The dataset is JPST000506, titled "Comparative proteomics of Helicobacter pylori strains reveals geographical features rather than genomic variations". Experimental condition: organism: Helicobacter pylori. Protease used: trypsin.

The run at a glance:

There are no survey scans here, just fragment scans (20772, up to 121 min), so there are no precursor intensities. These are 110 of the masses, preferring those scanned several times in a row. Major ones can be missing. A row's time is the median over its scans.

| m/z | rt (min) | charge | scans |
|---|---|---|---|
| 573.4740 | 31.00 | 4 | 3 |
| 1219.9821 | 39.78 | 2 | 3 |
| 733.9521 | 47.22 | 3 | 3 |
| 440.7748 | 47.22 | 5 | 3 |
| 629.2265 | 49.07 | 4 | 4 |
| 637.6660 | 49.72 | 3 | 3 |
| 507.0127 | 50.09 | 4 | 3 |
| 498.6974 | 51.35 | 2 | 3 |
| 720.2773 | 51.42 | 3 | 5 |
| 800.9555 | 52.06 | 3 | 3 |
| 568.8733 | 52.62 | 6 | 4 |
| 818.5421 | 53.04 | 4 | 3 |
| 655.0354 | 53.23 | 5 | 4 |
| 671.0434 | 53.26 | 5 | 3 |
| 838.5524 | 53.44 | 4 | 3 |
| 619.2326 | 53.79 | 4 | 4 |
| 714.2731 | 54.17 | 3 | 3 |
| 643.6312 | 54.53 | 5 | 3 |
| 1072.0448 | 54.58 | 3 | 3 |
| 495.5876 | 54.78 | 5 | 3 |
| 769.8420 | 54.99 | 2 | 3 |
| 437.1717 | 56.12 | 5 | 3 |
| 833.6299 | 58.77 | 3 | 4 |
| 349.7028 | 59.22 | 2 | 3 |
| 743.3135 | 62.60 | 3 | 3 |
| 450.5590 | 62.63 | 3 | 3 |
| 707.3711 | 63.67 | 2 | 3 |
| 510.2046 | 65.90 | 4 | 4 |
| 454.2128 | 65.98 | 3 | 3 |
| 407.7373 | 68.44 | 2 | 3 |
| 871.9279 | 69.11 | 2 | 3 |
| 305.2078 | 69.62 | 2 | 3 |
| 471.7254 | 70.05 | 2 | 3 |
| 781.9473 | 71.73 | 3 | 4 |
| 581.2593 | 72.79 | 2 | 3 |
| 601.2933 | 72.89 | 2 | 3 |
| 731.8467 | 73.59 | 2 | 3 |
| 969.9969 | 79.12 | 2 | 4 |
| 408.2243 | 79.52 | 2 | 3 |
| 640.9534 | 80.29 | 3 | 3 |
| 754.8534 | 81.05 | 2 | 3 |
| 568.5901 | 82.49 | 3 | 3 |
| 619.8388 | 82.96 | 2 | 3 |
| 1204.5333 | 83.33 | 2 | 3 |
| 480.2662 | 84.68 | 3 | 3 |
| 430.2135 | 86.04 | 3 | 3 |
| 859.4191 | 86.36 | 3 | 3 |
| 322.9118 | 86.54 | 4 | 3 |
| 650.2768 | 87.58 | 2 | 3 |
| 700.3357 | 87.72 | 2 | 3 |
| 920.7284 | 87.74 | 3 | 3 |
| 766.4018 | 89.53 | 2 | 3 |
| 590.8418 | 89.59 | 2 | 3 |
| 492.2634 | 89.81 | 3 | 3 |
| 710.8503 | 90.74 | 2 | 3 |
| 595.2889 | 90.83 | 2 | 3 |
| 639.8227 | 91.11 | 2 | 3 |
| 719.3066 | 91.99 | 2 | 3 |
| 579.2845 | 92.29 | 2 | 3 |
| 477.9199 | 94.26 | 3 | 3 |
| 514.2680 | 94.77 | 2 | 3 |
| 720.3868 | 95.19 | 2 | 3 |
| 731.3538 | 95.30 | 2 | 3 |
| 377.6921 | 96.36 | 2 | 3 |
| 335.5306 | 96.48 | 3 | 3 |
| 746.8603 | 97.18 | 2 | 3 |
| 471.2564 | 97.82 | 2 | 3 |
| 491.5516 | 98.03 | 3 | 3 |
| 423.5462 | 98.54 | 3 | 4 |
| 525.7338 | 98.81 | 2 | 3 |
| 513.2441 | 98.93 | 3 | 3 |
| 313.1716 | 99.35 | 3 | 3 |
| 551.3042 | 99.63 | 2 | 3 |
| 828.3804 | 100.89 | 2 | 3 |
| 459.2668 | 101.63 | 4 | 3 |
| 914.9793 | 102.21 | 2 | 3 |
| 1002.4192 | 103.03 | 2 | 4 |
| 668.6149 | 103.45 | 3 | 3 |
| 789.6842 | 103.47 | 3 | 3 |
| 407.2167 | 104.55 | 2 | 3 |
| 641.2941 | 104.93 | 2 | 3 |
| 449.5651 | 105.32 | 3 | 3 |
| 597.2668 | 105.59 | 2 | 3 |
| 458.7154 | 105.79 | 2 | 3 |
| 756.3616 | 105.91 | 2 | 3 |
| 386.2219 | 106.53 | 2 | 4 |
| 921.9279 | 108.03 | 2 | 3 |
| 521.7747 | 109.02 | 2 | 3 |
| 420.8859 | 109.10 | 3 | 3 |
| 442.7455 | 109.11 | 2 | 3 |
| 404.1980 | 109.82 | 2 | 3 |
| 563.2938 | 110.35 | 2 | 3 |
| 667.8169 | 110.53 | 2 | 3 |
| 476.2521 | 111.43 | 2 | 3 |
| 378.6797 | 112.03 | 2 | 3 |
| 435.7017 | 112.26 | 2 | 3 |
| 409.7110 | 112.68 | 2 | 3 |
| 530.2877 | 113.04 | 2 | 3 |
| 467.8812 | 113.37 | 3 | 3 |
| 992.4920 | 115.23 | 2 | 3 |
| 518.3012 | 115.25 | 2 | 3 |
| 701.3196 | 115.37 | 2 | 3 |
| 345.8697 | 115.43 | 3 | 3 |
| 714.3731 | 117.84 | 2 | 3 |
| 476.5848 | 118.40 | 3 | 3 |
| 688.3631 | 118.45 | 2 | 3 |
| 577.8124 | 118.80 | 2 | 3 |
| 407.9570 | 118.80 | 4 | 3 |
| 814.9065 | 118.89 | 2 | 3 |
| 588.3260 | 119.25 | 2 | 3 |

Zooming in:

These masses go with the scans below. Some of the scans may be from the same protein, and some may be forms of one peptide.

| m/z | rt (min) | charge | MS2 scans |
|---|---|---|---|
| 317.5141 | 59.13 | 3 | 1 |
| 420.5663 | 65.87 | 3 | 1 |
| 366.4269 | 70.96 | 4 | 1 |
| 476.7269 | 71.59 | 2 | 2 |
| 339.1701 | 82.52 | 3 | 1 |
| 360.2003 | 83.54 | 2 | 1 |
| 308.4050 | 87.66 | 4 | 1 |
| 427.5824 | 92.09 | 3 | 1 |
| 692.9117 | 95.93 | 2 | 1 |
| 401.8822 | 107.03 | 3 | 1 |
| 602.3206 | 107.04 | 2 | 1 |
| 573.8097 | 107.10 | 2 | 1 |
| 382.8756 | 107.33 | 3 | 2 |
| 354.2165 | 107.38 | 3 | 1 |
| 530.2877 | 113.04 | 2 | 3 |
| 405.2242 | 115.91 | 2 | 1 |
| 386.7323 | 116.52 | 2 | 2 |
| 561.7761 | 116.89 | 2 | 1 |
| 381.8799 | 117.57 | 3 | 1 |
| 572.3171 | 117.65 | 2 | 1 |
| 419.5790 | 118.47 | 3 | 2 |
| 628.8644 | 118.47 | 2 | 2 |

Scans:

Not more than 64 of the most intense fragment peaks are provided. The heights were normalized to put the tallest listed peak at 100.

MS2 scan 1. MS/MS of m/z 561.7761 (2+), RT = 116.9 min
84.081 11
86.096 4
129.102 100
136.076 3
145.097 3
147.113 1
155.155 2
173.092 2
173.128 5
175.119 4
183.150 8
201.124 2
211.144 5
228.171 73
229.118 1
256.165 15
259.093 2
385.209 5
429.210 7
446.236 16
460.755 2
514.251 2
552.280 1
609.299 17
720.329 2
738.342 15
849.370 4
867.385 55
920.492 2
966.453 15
Explained peaks: y1 = 175.119 | y4 = 446.236 | y5 = 609.299 | y6 = 738.342 | y7 = 867.385 | y8 = 966.453 | b2 = 256.165 | b3 = 385.209 | b4 = 514.251 | y4-NH3 = 429.210 | y6-H2O = 720.329 | y7-H2O = 849.370 | a1 = 129.102 | a2 = 228.171 | int VE-CO = 201.124 | int VE = 229.118 | int EE = 259.093 | Imm-Y = 136.076
Rank 1: [+57.0215]-VVEEYPSSR, 85%
Source protein: UPF0323 lipoprotein jhp_0217 (jhp_0217, Q9ZMK2) (or a close relative)

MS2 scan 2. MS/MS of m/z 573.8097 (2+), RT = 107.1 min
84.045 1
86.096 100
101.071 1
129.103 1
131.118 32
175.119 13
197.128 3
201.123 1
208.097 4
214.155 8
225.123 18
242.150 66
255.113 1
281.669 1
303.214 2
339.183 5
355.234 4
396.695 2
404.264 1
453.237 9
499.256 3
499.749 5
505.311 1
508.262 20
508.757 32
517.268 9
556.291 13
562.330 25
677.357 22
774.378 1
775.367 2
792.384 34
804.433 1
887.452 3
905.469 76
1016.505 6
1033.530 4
Explained peaks: y1 = 175.119 | y2 = 303.214 | y3 = 404.264 | y4 = 505.311 | y5 = 562.330 | y5^2 = 281.669 | y6 = 677.357 | y6^2 = 339.183 | y7 = 792.384 | y7^2 = 396.695 | y8 = 905.469 | y8^2 = 453.237 | y9 = 1033.530 | y9^2 = 517.268 | b2 = 242.150 | b3 = 355.234 | y7-H2O = 774.378 | y8-H2O = 887.452 | y9-NH3 = 1016.505 | y9-H2O^2 = 508.262 | y9-NH3^2 = 508.757 | b2-NH3 = 225.123 | a2 = 214.155 | Imm-Q-NH3 = 84.045 | Imm-L/I = 86.096 | Imm-Q = 101.071
Rank 1: IQLDDGTTKR, 99%
Source protein: Large ribosomal subunit protein bL28 (rpmB, A0A086RV70)

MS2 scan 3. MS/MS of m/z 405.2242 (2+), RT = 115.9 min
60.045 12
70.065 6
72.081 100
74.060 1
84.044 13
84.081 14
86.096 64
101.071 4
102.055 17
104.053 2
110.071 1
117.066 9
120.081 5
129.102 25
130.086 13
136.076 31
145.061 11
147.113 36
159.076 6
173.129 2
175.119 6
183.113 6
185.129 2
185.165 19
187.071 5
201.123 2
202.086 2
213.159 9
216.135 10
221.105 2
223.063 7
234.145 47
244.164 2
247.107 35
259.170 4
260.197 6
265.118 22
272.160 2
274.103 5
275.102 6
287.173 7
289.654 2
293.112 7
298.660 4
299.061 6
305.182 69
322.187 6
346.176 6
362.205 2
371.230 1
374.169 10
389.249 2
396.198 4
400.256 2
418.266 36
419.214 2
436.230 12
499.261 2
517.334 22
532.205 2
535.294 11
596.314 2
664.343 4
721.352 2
Explained peaks: y1 = 147.113 | y2 = 234.145 | y3 = 305.182 | y4 = 418.266 | y5 = 517.334 | y5^2 = 259.170 | b2 = 293.112 | y1-H2O = 129.102 | y1-NH3 = 130.086 | y2-H2O = 216.135 | y3-H2O = 287.173 | y4-H2O = 400.256 | y4-NH3^2 = 201.123 | b2-H2O = 275.102 | b3-H2O = 374.169 | a1 = 102.055 | a2 = 265.118 | int AS = 159.076 | int IA = 185.129 | int VI-CO = 185.165 | int VI = 213.159 | int IAS = 272.160 | int VIAS = 371.230 | Imm-S = 60.045 | Imm-V = 72.081 | Imm-E-H2O = 84.044 | Imm-K-NH3 = 84.081 | Imm-L/I = 86.096 | Imm-Y = 136.076
Rank 1: EYVIASK, 95%
Source protein: ABC transporter permease (EC574_00550, A0A0L6D7V0)

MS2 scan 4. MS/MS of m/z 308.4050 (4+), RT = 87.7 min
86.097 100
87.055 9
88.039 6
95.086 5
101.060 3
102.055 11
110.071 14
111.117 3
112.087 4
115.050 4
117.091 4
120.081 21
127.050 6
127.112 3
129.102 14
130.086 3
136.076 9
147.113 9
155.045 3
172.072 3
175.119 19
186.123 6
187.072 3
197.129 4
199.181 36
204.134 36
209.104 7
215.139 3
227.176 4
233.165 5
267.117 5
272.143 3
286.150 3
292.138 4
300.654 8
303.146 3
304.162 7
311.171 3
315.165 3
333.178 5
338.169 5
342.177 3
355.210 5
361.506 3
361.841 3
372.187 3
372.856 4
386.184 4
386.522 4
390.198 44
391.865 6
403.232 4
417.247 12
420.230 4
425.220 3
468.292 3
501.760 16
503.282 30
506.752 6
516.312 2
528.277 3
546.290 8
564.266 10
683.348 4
Explained peaks: y1 = 175.119 | y2 = 304.162 | y3 = 417.247 | y4 = 546.290 | y5 = 683.348 | y5^2 = 342.177 | y6^2 = 420.230 | y7^2 = 501.760 | y8^3 = 372.856 | y9^3 = 391.865 | b2 = 115.050 | y2-H2O = 286.150 | y4-H2O = 528.277 | a2 = 87.055 | Imm-L/I = 86.097 | Imm-E = 102.055 | Imm-H = 110.071 | Imm-R-NH3 = 112.087 | Imm-Y = 136.076
Rank 1: GGNYRHELER, 99%
Source protein: Uncharacterized protein (HG562_05055, A0AAE7TR79)

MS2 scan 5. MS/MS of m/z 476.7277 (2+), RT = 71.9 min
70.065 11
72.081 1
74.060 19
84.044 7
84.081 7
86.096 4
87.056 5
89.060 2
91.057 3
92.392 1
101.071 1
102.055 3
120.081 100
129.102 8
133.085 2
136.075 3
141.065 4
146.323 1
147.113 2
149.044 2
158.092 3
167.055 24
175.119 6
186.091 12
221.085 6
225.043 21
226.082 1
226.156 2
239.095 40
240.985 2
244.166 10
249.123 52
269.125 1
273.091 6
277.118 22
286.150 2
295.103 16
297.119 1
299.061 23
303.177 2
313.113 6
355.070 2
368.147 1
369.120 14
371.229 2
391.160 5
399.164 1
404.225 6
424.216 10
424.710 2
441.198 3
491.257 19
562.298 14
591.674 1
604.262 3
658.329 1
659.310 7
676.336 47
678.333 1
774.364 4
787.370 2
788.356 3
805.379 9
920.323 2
Explained peaks: y1 = 175.119 | y2 = 303.177 | y3 = 404.225 | y4 = 491.257 | y5 = 562.298 | y6 = 676.336 | y7 = 805.379 | b2 = 277.118 | b3 = 391.160 | y1-NH3 = 158.092 | y2-NH3 = 286.150 | y6-H2O = 658.329 | y6-NH3 = 659.310 | y7-H2O = 787.370 | y7-NH3 = 788.356 | a2 = 249.123 | Imm-T = 74.060 | Imm-E-H2O = 84.044 | Imm-N = 87.056 | Imm-Q = 101.071 | Imm-E = 102.055 | Imm-F = 120.081
Rank 1: FENASTQR, 99%
Source protein: NADH-quinone oxidoreductase subunit I (nuoI, O25858)

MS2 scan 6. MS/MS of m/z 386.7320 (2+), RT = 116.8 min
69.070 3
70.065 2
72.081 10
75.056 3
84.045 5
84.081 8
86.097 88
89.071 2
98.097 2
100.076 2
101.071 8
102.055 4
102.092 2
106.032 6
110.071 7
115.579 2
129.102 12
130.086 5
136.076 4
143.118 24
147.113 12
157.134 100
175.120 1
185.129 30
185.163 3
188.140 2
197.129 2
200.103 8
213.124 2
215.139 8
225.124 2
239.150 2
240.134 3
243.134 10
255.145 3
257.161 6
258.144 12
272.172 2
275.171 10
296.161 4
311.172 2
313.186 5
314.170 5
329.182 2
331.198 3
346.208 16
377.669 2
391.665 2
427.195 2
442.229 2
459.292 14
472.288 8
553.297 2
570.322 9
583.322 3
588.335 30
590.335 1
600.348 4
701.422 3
Explained peaks: y1 = 147.113 | y2 = 275.171 | y3 = 346.208 | y4 = 459.292 | y5 = 588.335 | y6 = 701.422 | b2 = 185.129 | b3 = 314.170 | y1-H2O = 129.102 | y1-NH3 = 130.086 | y2-H2O = 257.161 | y2-NH3 = 258.144 | y3-NH3 = 329.182 | y5-H2O = 570.322 | b3-H2O = 296.161 | a2 = 157.134 | int AQ = 200.103 | int LE-CO = 215.139 | int LE-H2O = 225.124 | int LE = 243.134 | int LAQ = 313.186 | int ELAQ = 442.229 | Imm-E-H2O = 84.045 | Imm-K-NH3 = 84.081 | Imm-L/I = 86.097 | Imm-Q = 101.071 | Imm-E = 102.055
Rank 1: ALELAQK, 99%
Source protein: Polyribonucleotide nucleotidyltransferase (pnp, Q9ZK11)

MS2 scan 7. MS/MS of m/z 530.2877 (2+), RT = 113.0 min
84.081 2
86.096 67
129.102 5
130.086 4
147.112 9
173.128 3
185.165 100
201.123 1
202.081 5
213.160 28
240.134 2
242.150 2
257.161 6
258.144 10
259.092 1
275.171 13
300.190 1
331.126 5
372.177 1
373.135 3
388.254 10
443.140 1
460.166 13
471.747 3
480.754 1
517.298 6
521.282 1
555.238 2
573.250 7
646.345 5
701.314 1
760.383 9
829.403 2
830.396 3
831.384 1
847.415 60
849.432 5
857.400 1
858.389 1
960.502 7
Explained peaks: y1 = 147.112 | y2 = 275.171 | y3 = 388.254 | y4 = 517.298 | y5 = 646.345 | y6 = 760.383 | y7 = 847.415 | y8 = 960.502 | y8^2 = 480.754 | b2 = 213.160 | b3 = 300.190 | y1-H2O = 129.102 | y1-NH3 = 130.086 | y2-H2O = 257.161 | y2-NH3 = 258.144 | y6-NH3^2 = 372.177 | y7-H2O = 829.403 | y7-NH3 = 830.396 | y8-H2O^2 = 471.747 | a2 = 185.165 | precursor-H2O^2 = 521.282 | int LS-CO = 173.128 | int LS = 201.123 | int SN = 202.081 | int IQ = 242.150 | int EE = 259.092 | int SNE = 331.126 | int NEE = 373.135 | int SNEE = 460.166 | Imm-K-NH3 = 84.081 | Imm-L/I = 86.096
Rank 1: VLSNEEIQK, 99%
Source protein: UPF0323 lipoprotein jhp_0217 (jhp_0217, Q9ZMK2) (or a close relative)

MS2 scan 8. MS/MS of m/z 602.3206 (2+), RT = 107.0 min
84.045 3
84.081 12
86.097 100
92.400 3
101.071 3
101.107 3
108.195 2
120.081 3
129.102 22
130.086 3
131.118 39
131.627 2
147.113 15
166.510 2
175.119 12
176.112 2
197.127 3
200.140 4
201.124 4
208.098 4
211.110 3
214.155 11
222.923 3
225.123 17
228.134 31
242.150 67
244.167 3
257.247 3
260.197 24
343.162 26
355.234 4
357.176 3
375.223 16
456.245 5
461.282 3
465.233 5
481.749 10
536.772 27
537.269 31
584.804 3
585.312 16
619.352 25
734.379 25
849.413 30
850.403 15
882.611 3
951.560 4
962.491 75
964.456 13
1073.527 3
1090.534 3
Relative to scan 2, the neutral mass is about 57.02 Da heavier. Recurring here: scan 2's b2, b3 and y1. Moved by the same mass: that scan's y3 to 461.282, y5 to 619.352, y6 to 734.379, y7 to 849.413, y8 to 962.491.
Explained peaks: y1 = 175.119 | y3 = 461.282 | y5 = 619.352 | y6 = 734.379 | y7 = 849.413 | y8 = 962.491 | y8^2 = 481.749 | b2 = 242.150 | b3 = 355.234 | y9-NH3 = 1073.527 | y9-H2O^2 = 536.772 | y9-NH3^2 = 537.269 | b2-NH3 = 225.123 | a2 = 214.155 | int QLD = 357.176 | Imm-Q-NH3 = 84.045 | Imm-L/I = 86.097 | Imm-Q = 101.071
Rank 1: IQLDDGTTK[+57.0215]R, 75%
Source protein: Large ribosomal subunit protein bL28 (rpmB, A0A086RV70), if the peptide is right

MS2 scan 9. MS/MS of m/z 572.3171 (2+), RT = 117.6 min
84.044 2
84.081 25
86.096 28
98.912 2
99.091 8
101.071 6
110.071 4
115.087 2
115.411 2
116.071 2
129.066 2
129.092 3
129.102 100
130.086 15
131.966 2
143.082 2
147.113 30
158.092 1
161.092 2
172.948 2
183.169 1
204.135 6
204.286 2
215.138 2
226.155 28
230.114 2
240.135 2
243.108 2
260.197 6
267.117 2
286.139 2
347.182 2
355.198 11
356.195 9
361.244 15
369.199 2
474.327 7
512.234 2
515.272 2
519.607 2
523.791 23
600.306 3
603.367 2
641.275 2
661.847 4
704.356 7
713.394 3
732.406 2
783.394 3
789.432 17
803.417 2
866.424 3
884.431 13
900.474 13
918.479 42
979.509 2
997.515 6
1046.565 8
Explained peaks: y1 = 147.113 | y2 = 260.197 | y3 = 361.244 | y4 = 474.327 | y5 = 603.367 | y6 = 732.406 | y7 = 789.432 | y8 = 918.479 | y9 = 1046.565 | y9^2 = 523.791 | b2 = 226.155 | b3 = 355.198 | b7 = 783.394 | b8 = 884.431 | b9 = 997.515 | y1-H2O = 129.102 | y1-NH3 = 130.086 | y8-H2O = 900.474 | y9-NH3^2 = 515.272 | b8-H2O = 866.424 | b9-H2O = 979.509 | int IT = 215.138 | Imm-E-H2O = 84.044 | Imm-K-NH3 = 84.081 | Imm-L/I = 86.096
Rank 1: PKEGEEITIK, 99%
Source protein: Isocitrate dehydrogenase [NADP] (icd, P56063)

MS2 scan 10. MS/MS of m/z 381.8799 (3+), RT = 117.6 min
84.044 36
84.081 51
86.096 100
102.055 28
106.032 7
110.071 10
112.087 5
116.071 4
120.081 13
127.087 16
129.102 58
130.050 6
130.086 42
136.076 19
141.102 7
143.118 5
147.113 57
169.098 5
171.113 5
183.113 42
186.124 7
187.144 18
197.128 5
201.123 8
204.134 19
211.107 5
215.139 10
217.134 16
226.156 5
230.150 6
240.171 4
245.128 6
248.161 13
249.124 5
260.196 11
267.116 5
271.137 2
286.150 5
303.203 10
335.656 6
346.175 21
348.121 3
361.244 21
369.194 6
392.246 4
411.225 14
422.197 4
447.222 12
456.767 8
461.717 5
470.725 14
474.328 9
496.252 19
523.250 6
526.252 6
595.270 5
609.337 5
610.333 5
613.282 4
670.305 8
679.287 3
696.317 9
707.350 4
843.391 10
The same neutral mass as scan 9, at another charge and at about the same time. Recurring here: scan 9's b2, y1, y2, y3 and y4.
Explained peaks: y1 = 147.113 | y2 = 260.196 | y3 = 361.244 | y4 = 474.328 | b2 = 226.156 | b5^2 = 271.137 | b6 = 670.305 | b6^2 = 335.656 | y1-H2O = 129.102 | y1-NH3 = 130.086 | b3-H2O^2 = 169.098 | b5-H2O = 523.250 | Imm-E-H2O = 84.044 | Imm-K-NH3 = 84.081 | Imm-L/I = 86.096 | Imm-E = 102.055
Rank 1: PKEGEEITIK, 99%
Source protein: Isocitrate dehydrogenase [NADP] (icd, P56063)

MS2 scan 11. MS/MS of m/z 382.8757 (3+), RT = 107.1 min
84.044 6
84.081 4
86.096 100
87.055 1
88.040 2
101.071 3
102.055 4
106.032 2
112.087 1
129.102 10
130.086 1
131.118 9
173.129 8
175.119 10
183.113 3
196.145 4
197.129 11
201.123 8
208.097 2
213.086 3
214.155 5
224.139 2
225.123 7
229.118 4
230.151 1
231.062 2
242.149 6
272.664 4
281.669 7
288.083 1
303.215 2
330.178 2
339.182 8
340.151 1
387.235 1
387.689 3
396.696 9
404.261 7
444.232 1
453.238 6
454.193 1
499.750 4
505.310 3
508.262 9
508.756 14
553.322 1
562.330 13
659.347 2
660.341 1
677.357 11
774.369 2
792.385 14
The same neutral mass as scan 2, at another charge and at about the same time. Recurring here: that scan's y4, y5, y5^2, y6, y6^2, y7, y7^2 and y8^2.
Explained peaks: y1 = 175.119 | y2 = 303.215 | y3 = 404.261 | y4 = 505.310 | y5 = 562.330 | y5^2 = 281.669 | y6 = 677.357 | y6^2 = 339.182 | y7 = 792.385 | y7^2 = 396.696 | y8^2 = 453.238 | b2 = 242.149 | y3-NH3 = 387.235 | y5-H2O^2 = 272.664 | y6-H2O = 659.347 | y6-H2O^2 = 330.178 | y7-H2O = 774.369 | y7-H2O^2 = 387.689 | y8-H2O^2 = 444.232 | y9-H2O^2 = 508.262 | y9-NH3^2 = 508.756 | b2-H2O = 224.139 | b2-NH3 = 225.123 | a2 = 214.155 | int LD-CO = 201.123 | int LD = 229.118 | int TK = 230.151 | int DD = 231.062 | int DDG = 288.083 | Imm-Q-NH3 = 84.044 | Imm-K-NH3 = 84.081 | Imm-L/I = 86.096 | Imm-D = 88.040 | Imm-Q = 101.071 | Imm-R-NH3 = 112.087
Rank 1: IQLDDGTTKR, 99%
Source protein: Large ribosomal subunit protein bL28 (rpmB, A0A086RV70)

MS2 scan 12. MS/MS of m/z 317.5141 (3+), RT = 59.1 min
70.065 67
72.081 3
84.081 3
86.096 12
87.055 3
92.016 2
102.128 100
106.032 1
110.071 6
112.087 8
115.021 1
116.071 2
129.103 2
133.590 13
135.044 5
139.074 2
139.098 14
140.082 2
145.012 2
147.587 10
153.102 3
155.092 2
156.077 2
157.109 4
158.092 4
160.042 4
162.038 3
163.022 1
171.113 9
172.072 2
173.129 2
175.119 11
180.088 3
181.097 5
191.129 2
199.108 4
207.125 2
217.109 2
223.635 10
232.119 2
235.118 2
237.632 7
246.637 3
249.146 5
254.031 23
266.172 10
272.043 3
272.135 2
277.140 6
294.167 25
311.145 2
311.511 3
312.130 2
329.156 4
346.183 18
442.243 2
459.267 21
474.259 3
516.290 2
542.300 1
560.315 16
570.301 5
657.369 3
Explained peaks: y1 = 175.119 | y3 = 346.183 | y4 = 459.267 | y5 = 560.315 | y6 = 657.369 | b2 = 294.167 | b2^2 = 147.587 | b4^2 = 246.637 | y1-H2O = 157.109 | y1-NH3 = 158.092 | y2-NH3 = 272.135 | y3-NH3 = 329.156 | y4-NH3 = 442.243 | y5-H2O = 542.300 | b2-NH3 = 277.140 | b2-NH3^2 = 139.074 | b4-H2O = 474.259 | b4-H2O^2 = 237.632 | a2 = 266.172 | precursor-H2O^3 = 311.511 | int LG = 171.113 | int GN = 172.072 | int PT-H2O = 181.097 | int PT = 199.108 | int HP-CO = 207.125 | int HP = 235.118 | Imm-P = 70.065 | Imm-L/I = 86.096 | Imm-N = 87.055 | Imm-H = 110.071 | Imm-R-NH3 = 112.087
Rank 1: RHPTLGNR, 99%
Source protein: Serine acetyltransferase (cysE, P71405)

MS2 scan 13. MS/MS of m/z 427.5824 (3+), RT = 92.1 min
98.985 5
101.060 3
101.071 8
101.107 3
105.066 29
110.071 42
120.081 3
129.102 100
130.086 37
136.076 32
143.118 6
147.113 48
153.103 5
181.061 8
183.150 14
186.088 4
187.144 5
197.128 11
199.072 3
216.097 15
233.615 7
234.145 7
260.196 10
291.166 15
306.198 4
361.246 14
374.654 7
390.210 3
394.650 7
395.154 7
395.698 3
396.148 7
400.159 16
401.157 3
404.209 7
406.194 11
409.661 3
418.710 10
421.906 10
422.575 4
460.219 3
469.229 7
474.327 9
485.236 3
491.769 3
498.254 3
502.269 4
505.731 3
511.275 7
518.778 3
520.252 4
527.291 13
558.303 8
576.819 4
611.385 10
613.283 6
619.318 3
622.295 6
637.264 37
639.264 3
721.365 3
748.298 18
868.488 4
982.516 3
Explained peaks: y1 = 147.113 | y2 = 260.196 | y3 = 361.246 | y4 = 474.327 | y5 = 611.385 | y5^2 = 306.198 | y7 = 868.488 | y8^2 = 491.769 | y9^2 = 527.291 | y10^2 = 576.819 | b7^2 = 404.209 | b9^2 = 511.275 | y1-H2O = 129.102 | y1-NH3 = 130.086 | y9-NH3^2 = 518.778 | b7-NH3^2 = 395.698 | b9-H2O^2 = 502.269 | a1 = 101.107 | precursor-NH3^3 = 421.906 | Imm-Q = 101.071 | Imm-H = 110.071
Rank 1: KVANEQHITLK, 75%

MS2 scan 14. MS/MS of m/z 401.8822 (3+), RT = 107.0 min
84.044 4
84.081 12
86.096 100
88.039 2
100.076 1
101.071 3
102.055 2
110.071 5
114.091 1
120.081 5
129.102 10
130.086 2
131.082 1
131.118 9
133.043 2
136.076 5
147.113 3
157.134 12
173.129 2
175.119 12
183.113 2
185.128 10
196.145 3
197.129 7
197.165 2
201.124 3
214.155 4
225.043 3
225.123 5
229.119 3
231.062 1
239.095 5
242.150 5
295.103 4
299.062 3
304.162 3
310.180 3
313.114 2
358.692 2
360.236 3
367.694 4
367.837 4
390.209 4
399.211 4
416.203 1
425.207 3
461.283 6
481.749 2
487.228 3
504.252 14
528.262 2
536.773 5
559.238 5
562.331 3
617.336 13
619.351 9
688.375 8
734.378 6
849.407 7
Compared with scan 11, this peptide measures about 57.02 Da heavier. Recurring here: scan 11's b2 and y1. Shifted by that mass, divided by the ion's charge: scan 11's y2 to 360.236, y3 to 461.283, y4 to 562.331, y5 to 619.351, y5^2 to 310.180.
Explained peaks: y1 = 175.119 | y2 = 360.236 | y3 = 461.283 | y4 = 562.331 | y5 = 619.351 | y5^2 = 310.180 | y6 = 734.378 | y6^2 = 367.694 | y7 = 849.407 | y7^2 = 425.207 | y8^2 = 481.749 | b2 = 242.150 | y6-H2O^2 = 358.692 | y7-H2O^2 = 416.203 | y9-H2O^2 = 536.773 | b2-NH3 = 225.123 | a2 = 214.155 | int LD-CO = 201.124 | int LD = 229.119 | int DD = 231.062 | Imm-Q-NH3 = 84.044 | Imm-L/I = 86.096 | Imm-D = 88.039 | Imm-Q = 101.071
Rank 1: IQLDDGTTK[+57.0215]R, 90%
Source protein: Large ribosomal subunit protein bL28 (rpmB, A0A086RV70)

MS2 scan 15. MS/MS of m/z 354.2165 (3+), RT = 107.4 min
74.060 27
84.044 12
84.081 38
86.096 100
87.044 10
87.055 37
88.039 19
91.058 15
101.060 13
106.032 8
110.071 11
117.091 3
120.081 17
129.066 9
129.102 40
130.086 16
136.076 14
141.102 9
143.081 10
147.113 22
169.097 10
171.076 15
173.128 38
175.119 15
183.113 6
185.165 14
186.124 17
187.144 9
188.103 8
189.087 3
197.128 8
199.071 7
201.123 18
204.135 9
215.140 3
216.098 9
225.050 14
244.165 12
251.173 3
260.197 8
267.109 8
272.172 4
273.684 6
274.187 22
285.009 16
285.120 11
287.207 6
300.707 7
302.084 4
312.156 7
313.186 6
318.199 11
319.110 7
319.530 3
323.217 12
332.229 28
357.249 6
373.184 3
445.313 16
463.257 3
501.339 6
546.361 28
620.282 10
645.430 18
Explained peaks: y1 = 147.113 | y1^2 = 74.060 | y2 = 332.229 | y3 = 445.313 | y4 = 546.361 | y4^2 = 273.684 | y5 = 645.430 | y5^2 = 323.217 | b2 = 216.098 | y1-H2O = 129.102 | y1-NH3 = 130.086 | b2-NH3 = 199.071 | b3-H2O = 285.120 | a1 = 87.055 | a2 = 188.103 | Imm-K-NH3 = 84.081 | Imm-L/I = 86.096
Rank 1: NTSIVTIK[+57.0215]K, 90%
Source protein: C4-type zinc ribbon domain-containing protein (HGK51_04675, A0ABD7CCL2)

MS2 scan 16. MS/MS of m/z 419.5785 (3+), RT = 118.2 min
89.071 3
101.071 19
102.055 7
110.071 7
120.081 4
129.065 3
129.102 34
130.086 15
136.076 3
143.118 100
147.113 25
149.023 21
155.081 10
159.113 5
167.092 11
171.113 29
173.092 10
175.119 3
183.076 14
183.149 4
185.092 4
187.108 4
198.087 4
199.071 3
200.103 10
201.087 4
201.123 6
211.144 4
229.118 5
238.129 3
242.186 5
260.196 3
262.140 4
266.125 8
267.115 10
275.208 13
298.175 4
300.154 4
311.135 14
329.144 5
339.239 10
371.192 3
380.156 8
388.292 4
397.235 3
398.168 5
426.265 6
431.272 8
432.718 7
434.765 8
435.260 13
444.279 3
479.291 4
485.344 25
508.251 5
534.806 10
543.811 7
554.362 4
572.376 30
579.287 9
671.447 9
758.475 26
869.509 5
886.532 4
Explained peaks: y1 = 147.113 | y2 = 275.208 | y3 = 388.292 | y4 = 485.344 | y5 = 572.376 | y6 = 671.447 | y7 = 758.475 | y8 = 886.532 | y9^2 = 479.291 | y10^2 = 543.811 | b2 = 171.113 | b3 = 300.154 | b4 = 371.192 | y1-H2O = 129.102 | y1-NH3 = 130.086 | y5-H2O = 554.362 | y8-NH3 = 869.509 | y8-H2O^2 = 434.765 | y8-NH3^2 = 435.260 | y10-H2O^2 = 534.806 | a2 = 143.118 | int SV-CO = 159.113 | int EA-CO = 173.092 | int EA-H2O = 183.076 | int PL-CO = 183.149 | int SP = 185.092 | int SV = 187.108 | int AQ = 200.103 | int EA = 201.087 | int VE-CO = 201.123 | int PL = 211.144 | int VE = 229.118 | int LK = 242.186 | int SPL = 298.175 | int EAQ-H2O = 311.135 | int EAQ = 329.144 | int PLK = 339.239 | Imm-Q = 101.071 | Imm-E = 102.055
Rank 1: AVEAQSVSPLKK, 99%
Source protein: Uncharacterized protein (AA973_07015, A0A1A9HA58)

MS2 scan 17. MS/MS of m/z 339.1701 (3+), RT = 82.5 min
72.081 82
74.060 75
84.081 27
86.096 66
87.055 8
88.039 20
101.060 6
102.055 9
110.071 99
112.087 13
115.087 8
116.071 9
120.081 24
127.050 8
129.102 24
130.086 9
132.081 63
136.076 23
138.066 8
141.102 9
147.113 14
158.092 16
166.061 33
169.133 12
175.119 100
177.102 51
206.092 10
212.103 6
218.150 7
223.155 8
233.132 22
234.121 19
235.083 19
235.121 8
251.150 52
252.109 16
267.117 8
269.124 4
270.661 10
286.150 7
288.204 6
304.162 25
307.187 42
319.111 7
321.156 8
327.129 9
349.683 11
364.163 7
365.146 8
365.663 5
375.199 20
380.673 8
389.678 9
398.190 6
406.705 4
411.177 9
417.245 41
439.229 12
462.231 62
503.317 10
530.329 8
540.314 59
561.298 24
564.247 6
Explained peaks: y1 = 175.119 | y3 = 439.229 | b2 = 251.150 | y1-NH3 = 158.092 | y2-NH3 = 321.156 | y4-NH3^2 = 269.124 | a2 = 223.155 | int PND = 327.129 | Imm-T = 74.060 | Imm-L/I = 86.096 | Imm-N = 87.055 | Imm-D = 88.039 | Imm-H = 110.071 | Imm-R-NH3 = 112.087 | Imm-Y = 136.076
Rank 1: IHPNDTYR, 80%
Source protein: tRNA dimethylallyltransferase (miaA, O25961), if the peptide is right

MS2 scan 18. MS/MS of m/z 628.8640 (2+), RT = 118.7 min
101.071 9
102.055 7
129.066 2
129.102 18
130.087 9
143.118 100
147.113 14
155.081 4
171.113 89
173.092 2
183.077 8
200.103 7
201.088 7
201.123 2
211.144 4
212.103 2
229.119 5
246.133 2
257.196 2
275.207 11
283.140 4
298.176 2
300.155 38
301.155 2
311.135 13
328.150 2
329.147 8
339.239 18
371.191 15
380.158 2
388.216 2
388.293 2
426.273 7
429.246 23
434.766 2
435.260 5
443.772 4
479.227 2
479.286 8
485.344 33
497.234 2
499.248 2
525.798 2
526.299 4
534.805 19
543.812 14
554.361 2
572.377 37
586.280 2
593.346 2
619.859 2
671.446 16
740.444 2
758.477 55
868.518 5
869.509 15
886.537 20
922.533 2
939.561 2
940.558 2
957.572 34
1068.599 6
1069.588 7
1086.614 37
Same neutral mass as scan 16, at another charge. Recurring here: scan 16's y3, y4, y5, y6, y7, y8, y9^2 and y10^2.
Explained peaks: y1 = 147.113 | y2 = 275.207 | y3 = 388.293 | y4 = 485.344 | y5 = 572.377 | y6 = 671.446 | y7 = 758.477 | y8 = 886.537 | y8^2 = 443.772 | y9 = 957.572 | y9^2 = 479.286 | y10 = 1086.614 | y10^2 = 543.812 | y11^2 = 593.346 | b2 = 171.113 | b3 = 300.155 | b4 = 371.191 | b5 = 499.248 | b6 = 586.280 | y1-H2O = 129.102 | y1-NH3 = 130.087 | y2-H2O = 257.196 | y5-H2O = 554.361 | y8-H2O = 868.518 | y8-NH3 = 869.509 | y8-H2O^2 = 434.766 | y8-NH3^2 = 435.260 | y9-H2O = 939.561 | y10-H2O = 1068.599 | y10-NH3 = 1069.588 | y10-H2O^2 = 534.805 | a2 = 143.118 | precursor-H2O^2 = 619.859 | int EA-CO = 173.092 | int EA-H2O = 183.077 | int AQ = 200.103 | int EA = 201.088 | int VE-CO = 201.123 | int PL = 211.144 | int VE = 229.119 | int SPL = 298.176 | int EAQ-H2O = 311.135 | int EAQ = 329.147 | int PLK = 339.239 | int SPLK = 426.273 | Imm-Q = 101.071 | Imm-E = 102.055 | y9-H2O iso1 = 940.558
Rank 1: AVEAQSVSPLKK, 99%
Source protein: Uncharacterized protein (AA973_07015, A0A1A9HA58)

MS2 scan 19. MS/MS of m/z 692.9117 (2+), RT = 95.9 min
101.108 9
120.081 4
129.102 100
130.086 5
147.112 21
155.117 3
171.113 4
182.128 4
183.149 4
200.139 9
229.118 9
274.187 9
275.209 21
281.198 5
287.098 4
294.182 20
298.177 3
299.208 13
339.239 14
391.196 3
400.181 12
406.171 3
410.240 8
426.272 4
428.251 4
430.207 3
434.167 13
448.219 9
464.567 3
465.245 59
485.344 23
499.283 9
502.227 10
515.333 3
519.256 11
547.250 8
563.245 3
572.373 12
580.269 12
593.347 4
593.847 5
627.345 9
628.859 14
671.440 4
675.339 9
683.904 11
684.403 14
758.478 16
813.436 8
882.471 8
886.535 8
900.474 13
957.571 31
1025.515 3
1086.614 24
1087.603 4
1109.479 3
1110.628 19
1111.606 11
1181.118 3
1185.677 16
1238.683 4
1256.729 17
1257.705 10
Against scan 16, this peptide measures about 128.10 Da heavier. Recurring here: that scan's y1, y2, y4, y5, y6, y7 and y8. Shifted by that mass: that scan's b2 to 299.208 (b3 here), b3 to 428.251 (b4 here), b4 to 499.283 (b5 here).
Explained peaks: y1 = 147.112 | y2 = 275.209 | y4 = 485.344 | y5 = 572.373 | y6 = 671.440 | y7 = 758.478 | y8 = 886.535 | y9 = 957.571 | y10 = 1086.614 | y11 = 1185.677 | y11^2 = 593.347 | y12 = 1256.729 | y12^2 = 628.859 | b2 = 200.139 | b3 = 299.208 | b4 = 428.251 | b5 = 499.283 | b6 = 627.345 | b8 = 813.436 | b9 = 900.474 | b11 = 1110.628 | y1-H2O = 129.102 | y1-NH3 = 130.086 | b2-H2O = 182.128 | b3-H2O = 281.198 | b4-H2O = 410.240 | b9-H2O = 882.471 | a1 = 101.108 | precursor-H2O^2 = 683.904 | precursor-NH3^2 = 684.403 | int AV = 171.113 | int VE = 229.118 | int SPL = 298.177 | int PLK = 339.239 | int SPLK = 426.272 | y11^2 iso1 = 593.847
Rank 1: KAVEAQSVSPLKK, 99%
Source protein: Uncharacterized protein (AA973_07015, A0A1A9HA58)

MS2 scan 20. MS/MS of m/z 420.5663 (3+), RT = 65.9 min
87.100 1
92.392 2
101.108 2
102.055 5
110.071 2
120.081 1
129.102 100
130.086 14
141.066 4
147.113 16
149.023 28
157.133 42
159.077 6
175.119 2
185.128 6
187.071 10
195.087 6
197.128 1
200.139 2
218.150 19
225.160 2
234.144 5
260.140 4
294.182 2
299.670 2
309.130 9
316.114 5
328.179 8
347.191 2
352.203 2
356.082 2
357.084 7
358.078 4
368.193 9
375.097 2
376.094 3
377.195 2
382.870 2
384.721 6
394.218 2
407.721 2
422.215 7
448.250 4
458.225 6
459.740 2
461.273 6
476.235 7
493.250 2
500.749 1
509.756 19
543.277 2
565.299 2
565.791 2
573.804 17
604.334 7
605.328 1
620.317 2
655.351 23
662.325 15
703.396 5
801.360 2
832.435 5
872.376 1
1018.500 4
Explained peaks: y1 = 147.113 | y2 = 218.150 | y3 = 347.191 | y4 = 476.235 | y5 = 604.334 | y6 = 703.396 | y6^2 = 352.203 | y7 = 832.435 | y9 = 1018.500 | y9^2 = 509.756 | y10^2 = 573.804 | y10^3 = 382.870 | y1-H2O = 129.102 | y1-NH3 = 130.086 | y2-H2O = 200.139 | y4-H2O = 458.225 | y7-H2O^2 = 407.721 | y9-H2O^2 = 500.749 | b2-NH3 = 225.160 | b8-H2O^2 = 448.250 | int GEE = 316.114 | Imm-K = 101.108 | Imm-E = 102.055
Rank 1: IKGEEVKEEAK, 99%
Source protein: Signal recognition particle receptor FtsY (ftsY, A0ABD7CCX3)

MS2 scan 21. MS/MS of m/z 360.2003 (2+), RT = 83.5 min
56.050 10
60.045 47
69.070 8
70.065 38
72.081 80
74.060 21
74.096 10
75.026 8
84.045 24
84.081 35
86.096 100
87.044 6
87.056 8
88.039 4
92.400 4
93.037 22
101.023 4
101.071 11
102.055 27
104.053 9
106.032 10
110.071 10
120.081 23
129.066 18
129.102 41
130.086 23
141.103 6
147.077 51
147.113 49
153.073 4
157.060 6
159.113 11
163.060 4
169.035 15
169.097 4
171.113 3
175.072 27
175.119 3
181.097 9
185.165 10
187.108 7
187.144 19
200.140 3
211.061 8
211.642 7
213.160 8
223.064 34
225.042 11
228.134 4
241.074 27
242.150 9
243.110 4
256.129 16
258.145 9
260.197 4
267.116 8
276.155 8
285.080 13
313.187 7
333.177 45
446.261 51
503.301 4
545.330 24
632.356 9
Explained peaks: y1 = 147.113 | y2 = 276.155 | y3 = 333.177 | y4 = 446.261 | y5 = 545.330 | y6 = 632.356 | b2 = 175.072 | y1-H2O = 129.102 | y1-NH3 = 130.086 | y2-H2O = 258.145 | b2-H2O = 157.060 | b3-H2O = 256.129 | a1 = 60.045 | a2 = 147.077 | int SV-CO = 159.113 | int SV-H2O = 169.097 | int LG = 171.113 | int VL-CO = 185.165 | int SV = 187.108 | int VL = 213.160 | Imm-V = 72.081 | Imm-E-H2O = 84.045 | Imm-K-NH3 = 84.081 | Imm-L/I = 86.096 | Imm-E = 102.055
Rank 1: SSVLGEK, 99%
Source protein: ABC transporter permease (EC574_00550, A0A0L6D7V0)

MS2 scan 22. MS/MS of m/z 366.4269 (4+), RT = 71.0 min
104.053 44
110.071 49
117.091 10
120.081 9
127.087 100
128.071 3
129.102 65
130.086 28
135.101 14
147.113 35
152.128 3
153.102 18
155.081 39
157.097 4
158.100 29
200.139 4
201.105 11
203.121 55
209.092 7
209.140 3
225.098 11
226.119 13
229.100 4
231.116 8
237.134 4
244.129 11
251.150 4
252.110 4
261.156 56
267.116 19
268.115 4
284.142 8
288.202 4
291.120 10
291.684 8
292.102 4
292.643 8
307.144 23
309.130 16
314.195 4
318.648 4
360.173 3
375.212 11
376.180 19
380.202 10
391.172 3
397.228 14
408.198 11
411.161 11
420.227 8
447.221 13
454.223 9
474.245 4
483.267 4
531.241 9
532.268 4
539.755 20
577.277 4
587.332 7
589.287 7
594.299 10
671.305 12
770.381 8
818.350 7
Explained peaks: y1 = 147.113 | y2 = 261.156 | y3 = 376.180 | y4 = 447.221 | y5^2 = 292.643 | y6 = 671.305 | y7 = 770.381 | y8^2 = 454.223 | y10^2 = 539.755 | y10^3 = 360.173 | y11^2 = 589.287 | b2 = 155.081 | y1-H2O = 129.102 | y1-NH3 = 130.086 | y2-NH3 = 244.129 | y10-NH3^2 = 531.241 | b3-H2O = 268.115 | a2 = 127.087 | int VG = 157.097 | int PM-CO = 201.105 | int MV-CO = 203.121 | int HV-CO = 209.140 | int SH = 225.098 | int PM = 229.100 | int MV = 231.116 | int HV = 237.134 | int NH = 252.110 | int GNH = 309.130 | int VGNH = 408.198 | int SHAN[+0.9840] = 411.161 | Imm-M = 104.053 | Imm-H = 110.071
Rank 1: GPMVGNHVSHAN[+0.9840]NK, 95%
Source protein: Large ribosomal subunit protein bL28 (rpmB, A0A086RV70)

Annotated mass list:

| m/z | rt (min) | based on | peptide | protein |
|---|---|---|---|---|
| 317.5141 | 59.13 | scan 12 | RHPTLGNR | cysE |
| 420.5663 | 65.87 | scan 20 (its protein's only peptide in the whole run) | IKGEEVKEEAK | ftsY (rests on one peptide) |
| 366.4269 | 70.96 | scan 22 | GPMVGNHVSHAN[+0.9840]NK | rpmB |
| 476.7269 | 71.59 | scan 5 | FENASTQR | nuoI |
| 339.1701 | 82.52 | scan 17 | IHPNDTYR (uncertain) | miaA, if the peptide is right |
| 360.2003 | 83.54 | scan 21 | SSVLGEK | ABC transporter permease (A0A0L6D7V0) |
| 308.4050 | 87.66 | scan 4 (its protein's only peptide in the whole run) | GGNYRHELER | Uncharacterized protein (A0AAE7TR79) (rests on one peptide) |
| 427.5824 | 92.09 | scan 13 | KVANEQHITLK (uncertain) | - |
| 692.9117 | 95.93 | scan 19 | KAVEAQSVSPLKK | Uncharacterized protein (A0A1A9HA58) |
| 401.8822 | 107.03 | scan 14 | IQLDDGTTK[+57.0215]R | rpmB |
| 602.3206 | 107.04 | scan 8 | IQLDDGTTK[+57.0215]R (uncertain) | rpmB, if the peptide is right |
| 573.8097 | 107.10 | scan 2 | IQLDDGTTKR | rpmB |
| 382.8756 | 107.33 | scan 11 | IQLDDGTTKR | rpmB |
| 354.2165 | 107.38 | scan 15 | NTSIVTIK[+57.0215]K | C4-type zinc ribbon domain-containing protein (A0ABD7CCL2) |
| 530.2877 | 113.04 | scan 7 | VLSNEEIQK | jhp_0217 (or a close relative) |
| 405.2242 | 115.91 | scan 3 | EYVIASK | ABC transporter permease (A0A0L6D7V0) |
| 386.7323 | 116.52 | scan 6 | ALELAQK | pnp |
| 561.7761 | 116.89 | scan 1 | [+57.0215]-VVEEYPSSR | jhp_0217 (or a close relative) |
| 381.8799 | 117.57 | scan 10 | PKEGEEITIK | icd |
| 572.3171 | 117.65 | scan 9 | PKEGEEITIK | icd |
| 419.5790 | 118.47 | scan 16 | AVEAQSVSPLKK | Uncharacterized protein (A0A1A9HA58) |
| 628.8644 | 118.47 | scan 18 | AVEAQSVSPLKK | Uncharacterized protein (A0A1A9HA58) |

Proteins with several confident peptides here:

- Scans 1 and 7: 2 peptides of UPF0323 lipoprotein jhp_0217 (jhp_0217, Q9ZMK2). These scans cover residues 64-72 and 86-94 of its 215 residues. Each could also come from a close relative.
- Scans 2, 11, 14 and 22: 2 peptides of Large ribosomal subunit protein bL28 (rpmB, A0A086RV70). These scans cover residues 11-24 and 38-47 of its 62 residues. Scan 8 may belong here too.
- Scans 3 and 21: 2 peptides of ABC transporter permease (EC574_00550, A0A0L6D7V0). These scans cover residues 167-173 and 176-182 of its 285 residues.
- Scans 16, 18 and 19: 2 peptides of Uncharacterized protein (AA973_07015, A0A1A9HA58). These scans cover residues 213-225 of its 225 residues.